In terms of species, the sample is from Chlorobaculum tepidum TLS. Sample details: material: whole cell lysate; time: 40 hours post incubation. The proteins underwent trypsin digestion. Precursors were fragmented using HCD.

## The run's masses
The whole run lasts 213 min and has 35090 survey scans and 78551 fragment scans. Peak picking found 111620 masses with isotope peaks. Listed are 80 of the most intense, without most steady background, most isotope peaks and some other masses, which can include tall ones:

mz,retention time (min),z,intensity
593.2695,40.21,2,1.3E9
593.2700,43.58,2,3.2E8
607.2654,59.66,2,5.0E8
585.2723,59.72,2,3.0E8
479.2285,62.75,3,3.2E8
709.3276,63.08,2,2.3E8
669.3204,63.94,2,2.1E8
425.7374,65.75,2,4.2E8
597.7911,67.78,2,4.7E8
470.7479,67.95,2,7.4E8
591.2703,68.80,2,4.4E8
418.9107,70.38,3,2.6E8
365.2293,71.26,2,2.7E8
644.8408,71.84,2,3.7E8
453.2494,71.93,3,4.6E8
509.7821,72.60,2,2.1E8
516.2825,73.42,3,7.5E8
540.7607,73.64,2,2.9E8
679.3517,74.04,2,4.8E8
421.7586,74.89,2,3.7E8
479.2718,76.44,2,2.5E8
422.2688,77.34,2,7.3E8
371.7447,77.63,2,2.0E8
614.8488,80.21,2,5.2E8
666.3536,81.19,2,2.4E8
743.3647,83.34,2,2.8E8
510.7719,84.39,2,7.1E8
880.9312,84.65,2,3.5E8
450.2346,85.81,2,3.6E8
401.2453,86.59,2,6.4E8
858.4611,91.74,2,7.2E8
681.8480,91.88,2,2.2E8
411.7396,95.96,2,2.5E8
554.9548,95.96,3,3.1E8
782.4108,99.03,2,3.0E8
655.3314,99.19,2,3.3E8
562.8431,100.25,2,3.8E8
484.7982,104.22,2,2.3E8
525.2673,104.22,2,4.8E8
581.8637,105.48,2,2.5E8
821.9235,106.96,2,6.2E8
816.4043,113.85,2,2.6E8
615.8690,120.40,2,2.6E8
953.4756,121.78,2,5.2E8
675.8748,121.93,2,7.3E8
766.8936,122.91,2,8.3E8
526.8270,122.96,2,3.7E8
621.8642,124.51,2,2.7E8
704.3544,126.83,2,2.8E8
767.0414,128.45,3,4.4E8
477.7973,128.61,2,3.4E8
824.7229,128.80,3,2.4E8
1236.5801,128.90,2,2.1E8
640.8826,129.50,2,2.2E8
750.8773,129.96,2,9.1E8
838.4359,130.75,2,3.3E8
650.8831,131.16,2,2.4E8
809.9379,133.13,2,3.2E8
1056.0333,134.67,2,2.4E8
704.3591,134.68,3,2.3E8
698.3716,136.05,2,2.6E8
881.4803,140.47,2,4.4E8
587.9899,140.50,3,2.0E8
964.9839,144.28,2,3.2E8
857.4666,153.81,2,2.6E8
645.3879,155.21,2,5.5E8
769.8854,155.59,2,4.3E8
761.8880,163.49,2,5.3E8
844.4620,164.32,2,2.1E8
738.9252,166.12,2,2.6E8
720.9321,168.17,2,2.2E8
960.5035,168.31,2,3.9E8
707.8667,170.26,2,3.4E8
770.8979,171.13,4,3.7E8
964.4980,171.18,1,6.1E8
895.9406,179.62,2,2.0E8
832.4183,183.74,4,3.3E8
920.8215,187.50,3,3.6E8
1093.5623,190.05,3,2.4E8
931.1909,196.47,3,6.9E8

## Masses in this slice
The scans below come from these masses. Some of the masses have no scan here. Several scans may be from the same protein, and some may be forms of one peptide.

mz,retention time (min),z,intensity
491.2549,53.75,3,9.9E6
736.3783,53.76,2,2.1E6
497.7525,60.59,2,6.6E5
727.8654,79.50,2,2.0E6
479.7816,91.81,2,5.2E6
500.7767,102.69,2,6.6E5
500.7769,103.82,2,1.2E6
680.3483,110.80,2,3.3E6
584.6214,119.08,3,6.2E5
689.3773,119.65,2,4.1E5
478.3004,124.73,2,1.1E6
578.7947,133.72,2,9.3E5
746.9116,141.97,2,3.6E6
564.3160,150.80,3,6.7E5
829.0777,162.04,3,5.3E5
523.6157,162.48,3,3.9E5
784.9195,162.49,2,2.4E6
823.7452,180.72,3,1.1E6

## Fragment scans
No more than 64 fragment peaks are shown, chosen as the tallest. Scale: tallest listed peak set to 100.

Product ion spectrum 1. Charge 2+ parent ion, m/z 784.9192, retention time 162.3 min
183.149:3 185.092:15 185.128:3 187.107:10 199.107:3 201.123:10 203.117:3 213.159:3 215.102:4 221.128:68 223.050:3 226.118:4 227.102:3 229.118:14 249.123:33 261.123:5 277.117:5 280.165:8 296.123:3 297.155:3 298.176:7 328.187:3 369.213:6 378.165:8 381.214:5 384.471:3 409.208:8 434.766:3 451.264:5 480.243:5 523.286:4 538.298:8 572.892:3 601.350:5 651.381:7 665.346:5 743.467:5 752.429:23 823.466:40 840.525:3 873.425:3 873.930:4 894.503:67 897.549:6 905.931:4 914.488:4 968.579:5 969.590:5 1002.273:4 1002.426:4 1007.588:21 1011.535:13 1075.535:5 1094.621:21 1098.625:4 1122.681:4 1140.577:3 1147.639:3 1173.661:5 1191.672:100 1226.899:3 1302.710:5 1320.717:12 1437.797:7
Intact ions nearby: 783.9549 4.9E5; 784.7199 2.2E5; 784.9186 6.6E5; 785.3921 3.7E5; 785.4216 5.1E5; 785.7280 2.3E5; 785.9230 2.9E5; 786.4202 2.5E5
Fragment annotation: 185.092 (int PS) | 185.128 (int IA) | 199.107 (int EP-28) | 201.123 (int SI) | 221.128 (a2) | 227.102 (int EP) | 249.123 (b2) | 277.117 (int FE) | 280.165 (int PSI-18) | 298.176 (int PSI) | 369.213 (int PSIA) | 378.165 (b3) | 451.264 (y3) | 538.298 (y4) | 651.381 (y5) | 752.429 (y6) | 823.466 (y7) | 894.503 (y8) | 1007.588 (y9) | 1094.621 (y10) | 1173.661 (y11-18) | 1191.672 (y11) | 1302.710 (y12-18) | 1320.717 (y12)
Hits:
1. TFEPSIAATLSYLR - very high, 99%

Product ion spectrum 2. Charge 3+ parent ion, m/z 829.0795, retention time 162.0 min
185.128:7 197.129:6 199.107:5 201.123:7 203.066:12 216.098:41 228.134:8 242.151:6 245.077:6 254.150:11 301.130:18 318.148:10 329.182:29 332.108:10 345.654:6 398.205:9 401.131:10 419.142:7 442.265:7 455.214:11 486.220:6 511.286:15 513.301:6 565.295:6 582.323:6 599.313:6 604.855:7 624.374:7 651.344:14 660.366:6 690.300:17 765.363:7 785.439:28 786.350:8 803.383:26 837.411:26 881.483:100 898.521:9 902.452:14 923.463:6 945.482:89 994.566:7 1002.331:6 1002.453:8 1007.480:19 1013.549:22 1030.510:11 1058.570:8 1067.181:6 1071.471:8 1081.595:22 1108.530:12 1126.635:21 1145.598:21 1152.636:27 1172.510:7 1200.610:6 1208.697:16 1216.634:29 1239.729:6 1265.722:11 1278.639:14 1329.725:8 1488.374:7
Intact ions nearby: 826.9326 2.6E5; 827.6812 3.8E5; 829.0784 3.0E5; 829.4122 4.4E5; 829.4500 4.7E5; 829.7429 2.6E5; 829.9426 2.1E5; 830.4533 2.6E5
Fragment annotation: 301.130 (b2) | 345.654 (b5^2+) | 651.344 (y5) | 690.300 (b5) | 786.350 (b6-17) | 803.383 (b6) | 837.411 (y7) | 902.452 (b7) | 1007.480 (y9-64) | 1030.510 (b8) | 1071.471 (y9) | 1108.530 (y10-64) | 1200.610 (b10) | 1278.639 (y12-64)
Hits:
1. YHFNQLVQLGLTSM[Oxidation]GEAEYLR - very high, 99%
Probable co-eluting peptide: TNILASIPVGEAM[Oxidation]LGR, charge 2, m/z 829.45; its peaks: 216.098 (b2) | 329.182 (b3) | 442.265 (b4) | 513.301 (b5) | 945.482 (y9) | 1058.570 (y10) | 1145.598 (y11) | 1216.634 (y12) | 1329.725 (y13)

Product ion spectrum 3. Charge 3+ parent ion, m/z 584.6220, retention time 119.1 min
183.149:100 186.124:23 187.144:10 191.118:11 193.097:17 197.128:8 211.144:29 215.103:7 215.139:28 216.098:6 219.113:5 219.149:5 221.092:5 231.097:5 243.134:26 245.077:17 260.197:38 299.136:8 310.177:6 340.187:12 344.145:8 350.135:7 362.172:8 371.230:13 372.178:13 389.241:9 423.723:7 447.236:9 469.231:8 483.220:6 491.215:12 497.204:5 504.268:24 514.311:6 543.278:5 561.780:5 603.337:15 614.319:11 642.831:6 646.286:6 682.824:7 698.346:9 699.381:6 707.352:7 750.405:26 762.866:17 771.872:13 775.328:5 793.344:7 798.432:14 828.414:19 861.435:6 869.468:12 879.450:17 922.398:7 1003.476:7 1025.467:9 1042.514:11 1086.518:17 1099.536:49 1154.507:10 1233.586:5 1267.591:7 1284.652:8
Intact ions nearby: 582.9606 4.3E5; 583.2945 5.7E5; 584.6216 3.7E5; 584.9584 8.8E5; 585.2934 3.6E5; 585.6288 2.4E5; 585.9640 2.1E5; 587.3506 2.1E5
Fragment annotation: nothing assigned
Hits: no reliable match

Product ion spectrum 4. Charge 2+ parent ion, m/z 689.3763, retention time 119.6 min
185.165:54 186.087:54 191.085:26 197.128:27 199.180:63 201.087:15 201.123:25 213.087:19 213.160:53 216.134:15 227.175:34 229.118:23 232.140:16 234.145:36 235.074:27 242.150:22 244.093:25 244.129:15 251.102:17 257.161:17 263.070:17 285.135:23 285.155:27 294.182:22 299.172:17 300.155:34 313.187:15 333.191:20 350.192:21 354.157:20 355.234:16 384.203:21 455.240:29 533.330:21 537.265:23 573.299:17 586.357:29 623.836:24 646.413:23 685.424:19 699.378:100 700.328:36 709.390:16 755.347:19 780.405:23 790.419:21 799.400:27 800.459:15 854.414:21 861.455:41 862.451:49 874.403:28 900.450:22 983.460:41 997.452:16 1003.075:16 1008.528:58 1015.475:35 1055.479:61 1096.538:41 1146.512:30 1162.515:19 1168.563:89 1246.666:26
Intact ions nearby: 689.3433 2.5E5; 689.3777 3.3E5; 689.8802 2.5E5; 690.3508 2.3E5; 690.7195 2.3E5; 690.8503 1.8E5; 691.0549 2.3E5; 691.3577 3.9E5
Fragment annotation: nothing assigned
Hits: unknown

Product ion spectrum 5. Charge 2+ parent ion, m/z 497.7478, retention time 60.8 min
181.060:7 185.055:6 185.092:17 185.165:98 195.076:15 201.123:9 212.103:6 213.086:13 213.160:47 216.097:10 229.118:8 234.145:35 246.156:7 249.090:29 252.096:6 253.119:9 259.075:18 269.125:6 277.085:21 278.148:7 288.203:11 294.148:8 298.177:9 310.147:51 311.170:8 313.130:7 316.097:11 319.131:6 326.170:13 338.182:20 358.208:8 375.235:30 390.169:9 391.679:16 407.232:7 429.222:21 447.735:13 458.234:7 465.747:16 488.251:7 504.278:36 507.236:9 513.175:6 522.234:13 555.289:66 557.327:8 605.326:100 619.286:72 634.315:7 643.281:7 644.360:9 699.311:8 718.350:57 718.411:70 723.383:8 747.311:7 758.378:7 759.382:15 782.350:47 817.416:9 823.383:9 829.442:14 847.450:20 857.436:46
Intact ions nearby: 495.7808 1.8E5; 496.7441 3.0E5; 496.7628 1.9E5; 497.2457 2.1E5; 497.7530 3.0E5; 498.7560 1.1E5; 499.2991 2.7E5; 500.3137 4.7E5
Fragment annotation: 213.086 (b2-64) | 249.090 (a2) | 259.075 (b2-18) | 277.085 (b2) | 288.203 (y2) | 326.170 (b3-64) | 358.208 (y3-17) | 375.235 (y3) | 390.169 (b3) | 465.747 (parent-64^2+) | 504.278 (y4) | 605.326 (y5) | 718.411 (y6) | 829.442 (y7-18) | 847.450 (y7)
Hits:
1. M[Oxidation]ELTESIR - very high, 99%

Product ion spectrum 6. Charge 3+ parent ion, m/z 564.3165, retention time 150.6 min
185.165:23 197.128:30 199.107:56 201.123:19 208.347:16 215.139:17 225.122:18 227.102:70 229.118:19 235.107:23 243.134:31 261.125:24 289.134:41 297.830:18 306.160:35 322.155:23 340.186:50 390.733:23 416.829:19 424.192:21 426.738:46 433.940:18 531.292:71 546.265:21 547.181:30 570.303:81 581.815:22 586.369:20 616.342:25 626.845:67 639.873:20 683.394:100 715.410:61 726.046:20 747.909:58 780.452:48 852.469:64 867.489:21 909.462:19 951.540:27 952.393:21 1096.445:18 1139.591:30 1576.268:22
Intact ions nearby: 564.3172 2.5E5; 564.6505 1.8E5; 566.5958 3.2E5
Fragment annotation: 197.128 (b2) | 340.186 (int PEL) | 426.738 (y7^2+) | 531.292 (y14^3+) | 570.303 (y10^2+) | 586.369 (y5) | 626.845 (y11^2+) | 715.410 (y6) | 747.909 (y13^2+) | 852.469 (y7) | 951.540 (y8) | 1139.591 (y10)
Hits:
1. VPELLGMVHEQGLLR - very high, 99%

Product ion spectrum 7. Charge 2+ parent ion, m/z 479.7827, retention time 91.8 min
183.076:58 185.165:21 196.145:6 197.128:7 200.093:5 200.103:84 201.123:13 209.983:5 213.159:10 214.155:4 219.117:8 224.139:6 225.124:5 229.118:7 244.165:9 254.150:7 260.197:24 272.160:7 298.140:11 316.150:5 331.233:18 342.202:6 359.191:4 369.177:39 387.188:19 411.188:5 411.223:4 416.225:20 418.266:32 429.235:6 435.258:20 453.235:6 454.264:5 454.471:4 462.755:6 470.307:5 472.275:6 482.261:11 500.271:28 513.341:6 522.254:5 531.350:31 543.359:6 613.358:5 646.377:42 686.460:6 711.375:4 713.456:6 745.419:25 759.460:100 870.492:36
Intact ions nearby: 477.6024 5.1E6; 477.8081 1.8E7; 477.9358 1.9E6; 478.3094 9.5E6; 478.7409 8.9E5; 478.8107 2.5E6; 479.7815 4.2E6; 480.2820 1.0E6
Fragment annotation: 183.076 (b2-17) | 200.103 (b2) | 201.123 (y4-17^2+) | 229.118 (int LD) | 254.150 (int ISA-18) | 260.197 (y2) | 272.160 (int ISA) | 298.140 (int DIS-18) | 316.150 (int DIS) | 331.233 (y3) | 342.202 (int LDI) | 387.188 (int DISA) | 411.188 (b4-17) | 418.266 (y4) | 429.235 (int LDIS) | 435.258 (y8-18^2+) | 513.341 (y5-18) | 531.350 (y5) | 646.377 (y6) | 759.460 (y7) | 870.492 (y8-17)
Hits:
1. AQLDISAIK - very high, 99%

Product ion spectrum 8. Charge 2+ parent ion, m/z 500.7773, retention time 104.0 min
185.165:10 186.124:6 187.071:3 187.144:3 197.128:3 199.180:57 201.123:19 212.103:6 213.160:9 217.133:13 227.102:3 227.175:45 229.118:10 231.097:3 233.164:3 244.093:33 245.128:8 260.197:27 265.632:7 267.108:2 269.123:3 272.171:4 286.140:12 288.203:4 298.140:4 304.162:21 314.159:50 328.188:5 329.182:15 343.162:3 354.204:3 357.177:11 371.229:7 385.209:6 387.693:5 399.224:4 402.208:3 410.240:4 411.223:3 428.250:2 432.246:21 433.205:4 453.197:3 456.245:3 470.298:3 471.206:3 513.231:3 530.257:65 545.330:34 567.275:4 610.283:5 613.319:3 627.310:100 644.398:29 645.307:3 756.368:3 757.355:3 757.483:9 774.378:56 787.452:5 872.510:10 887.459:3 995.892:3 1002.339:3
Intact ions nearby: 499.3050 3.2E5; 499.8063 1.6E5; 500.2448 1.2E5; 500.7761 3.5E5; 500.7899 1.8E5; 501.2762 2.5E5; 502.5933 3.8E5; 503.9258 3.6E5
Fragment annotation: 199.180 (a2) | 217.133 (int FP-28) | 227.102 (int PE) | 227.175 (b2) | 245.128 (int FP) | 265.632 (y4^2+) | 304.162 (y2) | 314.159 (y5^2+) | 387.693 (y6^2+) | 433.205 (y3) | 453.197 (int PPEE) | 513.231 (y4-17) | 530.257 (y4) | 610.283 (y5-17) | 627.310 (y5) | 756.368 (y6-18) | 757.355 (y6-17) | 774.378 (y6) | 887.459 (y7)
Hits:
1. LLFPPEER - very high, 99%
Probable co-eluting peptide: GADLVIGDIK, charge 2, m/z 500.79; its peaks: 244.093 (b3) | 260.197 (y2) | 357.177 (b4) | 432.246 (y4) | 456.245 (b5) | 545.330 (y5) | 644.398 (y6) | 757.483 (y7) | 872.510 (y8)

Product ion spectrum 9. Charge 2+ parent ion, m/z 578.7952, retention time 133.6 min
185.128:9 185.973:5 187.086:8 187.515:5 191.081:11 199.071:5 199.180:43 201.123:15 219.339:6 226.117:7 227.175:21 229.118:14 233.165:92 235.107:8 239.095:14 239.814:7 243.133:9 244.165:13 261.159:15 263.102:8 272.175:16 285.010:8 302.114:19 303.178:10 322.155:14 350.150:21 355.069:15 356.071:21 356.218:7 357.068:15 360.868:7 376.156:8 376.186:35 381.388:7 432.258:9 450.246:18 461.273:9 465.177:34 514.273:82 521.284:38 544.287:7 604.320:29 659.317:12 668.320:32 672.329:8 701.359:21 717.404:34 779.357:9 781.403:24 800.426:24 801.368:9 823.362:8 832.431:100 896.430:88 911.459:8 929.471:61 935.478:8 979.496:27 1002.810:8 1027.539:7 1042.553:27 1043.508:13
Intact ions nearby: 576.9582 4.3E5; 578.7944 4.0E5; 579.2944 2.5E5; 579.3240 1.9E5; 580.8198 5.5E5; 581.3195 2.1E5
Fragment annotation: 233.165 (a2) | 261.159 (b2) | 303.178 (y2) | 376.156 (int DLM[Oxidation]) | 376.186 (b3) | 450.246 (y3) | 521.284 (y4) | 604.320 (y5-64) | 668.320 (y5) | 717.404 (y6-64) | 781.403 (y6) | 832.431 (y7-64) | 896.430 (y7) | 979.496 (y8-64) | 1043.508 (y8)
Hits:
1. LFDLM[Oxidation]AFQR - very high, 99%

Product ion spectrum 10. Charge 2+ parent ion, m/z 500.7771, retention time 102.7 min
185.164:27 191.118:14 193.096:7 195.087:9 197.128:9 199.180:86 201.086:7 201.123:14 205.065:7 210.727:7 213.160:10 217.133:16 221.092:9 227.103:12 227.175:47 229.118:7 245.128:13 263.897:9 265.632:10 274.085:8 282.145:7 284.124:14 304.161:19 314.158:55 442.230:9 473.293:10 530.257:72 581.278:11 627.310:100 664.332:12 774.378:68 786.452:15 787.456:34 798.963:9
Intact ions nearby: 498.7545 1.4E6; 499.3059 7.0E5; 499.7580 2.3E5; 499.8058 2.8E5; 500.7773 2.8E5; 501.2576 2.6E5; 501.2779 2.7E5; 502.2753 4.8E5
The same precursor as scan 8. Shared peaks include scan 8's b2, y2, y4, y4^2+, y5, y5^2+ and y6.
Fragment annotation: 199.180 (a2) | 217.133 (int FP-28) | 227.103 (int PE) | 227.175 (b2) | 245.128 (int FP) | 265.632 (y4^2+) | 304.161 (y2) | 314.158 (y5^2+) | 530.257 (y4) | 627.310 (y5) | 774.378 (y6)
Hits:
1. LLFPPEER - very high, 99%

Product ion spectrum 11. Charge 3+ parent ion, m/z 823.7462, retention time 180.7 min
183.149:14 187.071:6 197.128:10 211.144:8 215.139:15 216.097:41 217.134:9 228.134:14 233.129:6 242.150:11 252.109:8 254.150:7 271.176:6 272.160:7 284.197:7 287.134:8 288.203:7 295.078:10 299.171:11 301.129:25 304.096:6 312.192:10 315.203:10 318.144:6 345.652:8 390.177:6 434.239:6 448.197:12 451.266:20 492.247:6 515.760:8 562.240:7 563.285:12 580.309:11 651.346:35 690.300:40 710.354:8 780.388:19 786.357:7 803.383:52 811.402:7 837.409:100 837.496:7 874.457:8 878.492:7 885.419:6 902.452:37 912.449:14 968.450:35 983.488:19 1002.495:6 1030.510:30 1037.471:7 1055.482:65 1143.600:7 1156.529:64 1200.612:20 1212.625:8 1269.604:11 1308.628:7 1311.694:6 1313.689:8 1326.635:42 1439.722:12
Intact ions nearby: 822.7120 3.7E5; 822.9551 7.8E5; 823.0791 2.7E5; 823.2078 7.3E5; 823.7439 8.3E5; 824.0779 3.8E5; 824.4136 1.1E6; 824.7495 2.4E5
Against scan 2, the neutral mass is about 16.00 Da lighter. Shared peaks include scan 2's b5, b5^2+, b6, b7, b8, b10, y5 and y7. Moved by the same mass: that scan's y9 to 1055.482.
Fragment annotation: 187.071 (int GE) | 197.128 (int LT-18) | 215.139 (int LT) | 228.134 (int VQ) | 242.150 (int QL) | 254.150 (int GLT-18) | 271.176 (y2-17) | 272.160 (int GLT) | 284.197 (int LGL) | 288.203 (y2) | 299.171 (int QLG) | 301.129 (b2) | 345.652 (b5^2+) | 390.177 (int FNQ) | 434.239 (y3-17) | 448.197 (b3) | 451.266 (y3) | 515.760 (b8^2+) | 562.240 (b4) | 563.285 (y4-17) | 580.309 (y4) | 651.346 (y5) | 690.300 (b5) | 780.388 (y6) | 786.357 (b6-17) | 803.383 (b6) | 837.409 (y7) | 874.457 (a7) | 885.419 (b7-17) | 902.452 (b7) | 968.450 (y8) | 1030.510 (b8) | 1037.471 (y9-18) | 1055.482 (y9) | 1143.600 (b9) | 1156.529 (y10) | 1200.612 (b10) | 1269.604 (y11) | 1308.628 (y12-18) | 1313.689 (b11) | 1326.635 (y12) | 1439.722 (y13)
Hits:
1. YHFNQLVQLGLTSMGEAEYLR - very high, 99%

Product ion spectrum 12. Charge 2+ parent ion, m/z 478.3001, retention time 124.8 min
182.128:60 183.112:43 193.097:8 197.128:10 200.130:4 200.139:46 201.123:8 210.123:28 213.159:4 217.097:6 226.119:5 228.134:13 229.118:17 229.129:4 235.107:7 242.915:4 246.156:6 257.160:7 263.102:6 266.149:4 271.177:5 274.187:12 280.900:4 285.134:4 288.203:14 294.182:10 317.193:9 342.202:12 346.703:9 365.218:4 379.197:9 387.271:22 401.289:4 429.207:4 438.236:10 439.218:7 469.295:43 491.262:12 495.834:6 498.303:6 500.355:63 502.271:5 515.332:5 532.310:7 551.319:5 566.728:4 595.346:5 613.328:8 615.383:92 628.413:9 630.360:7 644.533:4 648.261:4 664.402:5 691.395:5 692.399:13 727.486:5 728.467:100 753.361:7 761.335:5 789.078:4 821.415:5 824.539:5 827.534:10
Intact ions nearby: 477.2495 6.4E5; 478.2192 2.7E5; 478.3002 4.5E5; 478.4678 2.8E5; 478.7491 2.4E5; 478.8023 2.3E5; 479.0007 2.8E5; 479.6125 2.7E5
Fragment annotation: 200.139 (a2) | 201.123 (int ID-28) | 210.123 (b2-18) | 213.159 (int VI) | 228.134 (b2) | 229.118 (int ID) | 257.160 (y2-17) | 274.187 (y2) | 342.202 (int IDL) | 387.271 (y3) | 438.236 (b4-18) | 439.218 (b4-17) | 469.295 (parent-18^2+) | 500.355 (y4) | 551.319 (b5-18) | 615.383 (y5) | 664.402 (b6-18) | 728.467 (y6) | 827.534 (y7)
Hits:
1. QVIDLLVR - very high, 99%

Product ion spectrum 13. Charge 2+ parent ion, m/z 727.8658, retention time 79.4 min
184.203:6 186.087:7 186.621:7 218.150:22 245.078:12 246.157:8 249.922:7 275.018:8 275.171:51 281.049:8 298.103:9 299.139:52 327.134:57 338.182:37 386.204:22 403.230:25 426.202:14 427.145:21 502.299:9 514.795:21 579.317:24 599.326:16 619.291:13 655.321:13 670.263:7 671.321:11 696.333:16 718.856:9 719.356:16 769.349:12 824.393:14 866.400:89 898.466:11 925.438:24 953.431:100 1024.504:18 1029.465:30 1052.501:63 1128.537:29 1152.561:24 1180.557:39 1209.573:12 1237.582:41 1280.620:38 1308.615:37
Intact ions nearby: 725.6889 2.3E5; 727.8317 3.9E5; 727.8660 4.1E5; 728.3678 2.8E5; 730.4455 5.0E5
Fragment annotation: 186.087 (int QG) | 218.150 (y2) | 245.078 (int DE) | 275.171 (y3) | 298.103 (b3) | 386.204 (y4-17) | 403.230 (y4) | 427.145 (b4) | 502.299 (y5) | 514.795 (y9^2+) | 579.317 (y10^2+) | 619.291 (b11^2+) | 696.333 (b6) | 718.856 (parent-18^2+) | 719.356 (parent-17^2+) | 824.393 (b7) | 898.466 (y8-17) | 925.438 (a8) | 953.431 (b8) | 1024.504 (a9) | 1052.501 (b9) | 1152.561 (a10) | 1180.557 (b10) | 1237.582 (b11) | 1280.620 (a12) | 1308.615 (b12)
Hits:
1. [Gln->pyro-Glu]-QADEIRQEVQGAK - very high, 99%

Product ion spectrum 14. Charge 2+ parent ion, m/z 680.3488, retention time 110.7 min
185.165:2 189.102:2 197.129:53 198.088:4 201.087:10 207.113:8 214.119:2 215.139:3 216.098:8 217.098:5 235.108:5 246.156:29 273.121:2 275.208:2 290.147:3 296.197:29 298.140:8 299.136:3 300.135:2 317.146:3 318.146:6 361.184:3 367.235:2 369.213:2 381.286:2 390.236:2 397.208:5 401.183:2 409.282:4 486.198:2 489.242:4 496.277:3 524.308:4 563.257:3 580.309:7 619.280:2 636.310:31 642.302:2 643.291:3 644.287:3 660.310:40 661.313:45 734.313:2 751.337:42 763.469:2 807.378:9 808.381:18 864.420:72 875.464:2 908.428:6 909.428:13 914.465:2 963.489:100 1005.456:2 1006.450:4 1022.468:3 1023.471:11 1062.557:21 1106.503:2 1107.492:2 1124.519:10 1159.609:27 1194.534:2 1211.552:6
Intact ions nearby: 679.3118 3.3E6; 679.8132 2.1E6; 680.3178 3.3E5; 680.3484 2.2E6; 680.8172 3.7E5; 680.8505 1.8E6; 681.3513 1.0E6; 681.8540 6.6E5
Fragment annotation: 197.129 (int PV) | 201.087 (b2) | 246.156 (y2) | 296.197 (int PVV) | 298.140 (b3) | 361.184 (y3) | 369.213 (a4) | 397.208 (b4) | 409.282 (int PVVI) | 489.242 (y4) | 496.277 (b5) | 524.308 (int PVVID) | 580.309 (y10^2+) | 619.280 (y5-17) | 636.310 (y5) | 734.313 (y6-17) | 751.337 (y6) | 864.420 (y7) | 963.489 (y8) | 1062.557 (y9) | 1159.609 (y10)
Hits:
1. AEPVVIDFQDAR - very high, 99%
Probable co-eluting peptide: FSTNTFPSWDR, charge 2, m/z 679.31; its peaks: 235.108 (b2) | 290.147 (y2) | 563.257 (y4) | 660.310 (y5) | 807.378 (y6) | 908.428 (y7) | 1022.468 (y8)

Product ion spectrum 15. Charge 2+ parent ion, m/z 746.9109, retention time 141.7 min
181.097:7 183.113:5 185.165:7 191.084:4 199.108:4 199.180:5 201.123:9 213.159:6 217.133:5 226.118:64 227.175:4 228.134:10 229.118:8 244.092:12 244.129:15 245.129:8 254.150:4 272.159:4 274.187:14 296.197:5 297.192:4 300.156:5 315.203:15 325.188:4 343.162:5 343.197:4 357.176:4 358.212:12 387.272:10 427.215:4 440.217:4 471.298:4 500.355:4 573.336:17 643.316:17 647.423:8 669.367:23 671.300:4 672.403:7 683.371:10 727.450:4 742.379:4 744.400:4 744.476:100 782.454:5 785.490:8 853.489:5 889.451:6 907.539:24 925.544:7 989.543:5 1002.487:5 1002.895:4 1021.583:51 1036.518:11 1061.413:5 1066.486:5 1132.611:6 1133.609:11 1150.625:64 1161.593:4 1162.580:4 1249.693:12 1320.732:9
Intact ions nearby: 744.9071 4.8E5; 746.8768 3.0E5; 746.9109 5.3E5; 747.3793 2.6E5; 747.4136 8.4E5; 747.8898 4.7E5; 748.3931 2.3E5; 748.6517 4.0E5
Fragment annotation: 185.165 (int IV-28) | 199.180 (int LI-28) | 201.123 (int VE-28) | 213.159 (int IV) | 217.133 (int PF-28) | 226.118 (b3-18) | 227.175 (int LI) | 229.118 (int VE) | 244.092 (int EN) | 244.129 (b3) | 245.129 (int PF) | 254.150 (int TAV-18) | 272.159 (int TAV) | 274.187 (y2) | 300.156 (int AVE) | 315.203 (a4) | 325.188 (b4-18) | 343.162 (int VEN) | 343.197 (b4) | 358.212 (int PFL) | 387.272 (y3) | 471.298 (int PFLI) | 500.355 (y4) | 647.423 (y5) | 727.450 (y6-17) | 744.476 (y6) | 907.539 (y7) | 1021.583 (y8) | 1132.611 (y9-18) | 1150.625 (y9) | 1249.693 (y10) | 1320.732 (y11)
Hits:
1. ATAVENYPFLIVR - very high, 99%
Probable co-eluting peptide: LNEM[Oxidation]GM[Oxidation]LVGEIVR, charge 2, m/z 746.88; its peaks: 228.134 (b2) | 357.176 (b3) | 573.336 (y5) | 672.403 (y6) | 785.490 (y7) | 989.543 (y9)

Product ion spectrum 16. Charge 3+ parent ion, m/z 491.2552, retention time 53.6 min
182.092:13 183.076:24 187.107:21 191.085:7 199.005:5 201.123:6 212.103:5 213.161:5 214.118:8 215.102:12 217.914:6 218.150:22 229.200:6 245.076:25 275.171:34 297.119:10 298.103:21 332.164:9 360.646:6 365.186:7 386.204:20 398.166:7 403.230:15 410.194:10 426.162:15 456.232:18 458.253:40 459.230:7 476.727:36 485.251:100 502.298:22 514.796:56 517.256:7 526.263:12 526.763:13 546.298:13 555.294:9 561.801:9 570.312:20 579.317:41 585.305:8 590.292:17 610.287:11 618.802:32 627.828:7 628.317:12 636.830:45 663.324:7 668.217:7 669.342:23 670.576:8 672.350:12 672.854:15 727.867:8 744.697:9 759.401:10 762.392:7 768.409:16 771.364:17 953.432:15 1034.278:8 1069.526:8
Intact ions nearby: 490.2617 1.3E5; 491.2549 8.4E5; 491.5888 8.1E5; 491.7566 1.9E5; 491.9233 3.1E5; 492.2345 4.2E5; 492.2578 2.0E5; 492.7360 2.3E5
Relative to scan 13, the neutral mass is about 17.03 Da heavier. Shared peaks include scan 13's y2, y3, y4, y5, y9^2+ and y10^2+. Shifted by that mass: scan 13's b9 to 1069.526.
Fragment annotation: 182.092 (b2-18) | 183.076 (b2-17) | 201.123 (y2-17) | 218.150 (y2) | 245.076 (int DE) | 275.171 (y3) | 297.119 (b3-18) | 298.103 (b3-17) | 386.204 (y4-17) | 403.230 (y4) | 426.162 (b4-18) | 458.253 (y8^2+) | 476.727 (b8-18^2+) | 485.251 (parent-18^3+) | 502.298 (y5) | 514.796 (y9^2+) | 526.263 (b9-18^2+) | 526.763 (b9-18^2+ iso1) | 570.312 (y10-18^2+) | 579.317 (y10^2+) | 590.292 (b10-18^2+) | 618.802 (b11-18^2+) | 627.828 (y11-18^2+) | 628.317 (y11-17^2+) | 636.830 (y11^2+) | 663.324 (b12^2+) | 672.350 (y12^2+) | 672.854 (y12^2+ iso1) | 759.401 (y7) | 953.432 (b8-17) | 1069.526 (b9)
Hits:
1. QADEIRQEVQGAK - very high, 99%

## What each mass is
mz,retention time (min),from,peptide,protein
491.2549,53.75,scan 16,QADEIRQEVQGAK,OmpA family protein (Q8KCR0)
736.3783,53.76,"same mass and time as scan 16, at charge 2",QADEIRQEVQGAK,OmpA family protein (Q8KCR0)
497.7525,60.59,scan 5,M[Oxidation]ELTESIR,Aminoglycoside phosphotransferase domain-containing protein (Q8KAU7)
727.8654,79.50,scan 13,[Gln->pyro-Glu]-QADEIRQEVQGAK,OmpA family protein (Q8KCR0)
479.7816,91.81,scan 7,AQLDISAIK,Aminoglycoside phosphotransferase domain-containing protein (Q8KAU7)
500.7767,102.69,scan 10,LLFPPEER,Aminoglycoside phosphotransferase domain-containing protein (Q8KAU7)
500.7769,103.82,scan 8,LLFPPEER,Aminoglycoside phosphotransferase domain-containing protein (Q8KAU7)
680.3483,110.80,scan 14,AEPVVIDFQDAR,Aminoglycoside phosphotransferase domain-containing protein (Q8KAU7)
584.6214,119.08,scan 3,unlabelled,-
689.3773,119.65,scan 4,unlabelled,-
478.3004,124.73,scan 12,QVIDLLVR,Aminoglycoside phosphotransferase domain-containing protein (Q8KAU7)
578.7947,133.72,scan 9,LFDLM[Oxidation]AFQR,Aminoglycoside phosphotransferase domain-containing protein (Q8KAU7)
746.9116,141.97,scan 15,ATAVENYPFLIVR,Aminoglycoside phosphotransferase domain-containing protein (Q8KAU7)
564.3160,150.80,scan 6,VPELLGMVHEQGLLR,Aminoglycoside phosphotransferase domain-containing protein (Q8KAU7)
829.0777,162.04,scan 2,YHFNQLVQLGLTSM[Oxidation]GEAEYLR,Aminoglycoside phosphotransferase domain-containing protein (Q8KAU7)
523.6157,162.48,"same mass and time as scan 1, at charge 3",TFEPSIAATLSYLR,Aminoglycoside phosphotransferase domain-containing protein (Q8KAU7)
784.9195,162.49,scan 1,TFEPSIAATLSYLR,Aminoglycoside phosphotransferase domain-containing protein (Q8KAU7)
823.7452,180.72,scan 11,YHFNQLVQLGLTSMGEAEYLR,Aminoglycoside phosphotransferase domain-containing protein (Q8KAU7)

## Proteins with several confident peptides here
- Scans 1, 2, 5, 6, 7, 8, 9, 10, 11, 12, 14 and 15: 10 peptides of Aminoglycoside phosphotransferase domain-containing protein (CT2055, Q8KAU7). These scans cover residues 1-25, 53-65, 75-89, 116-123, 211-222, 252-281 and 300-313 of its 338 residues.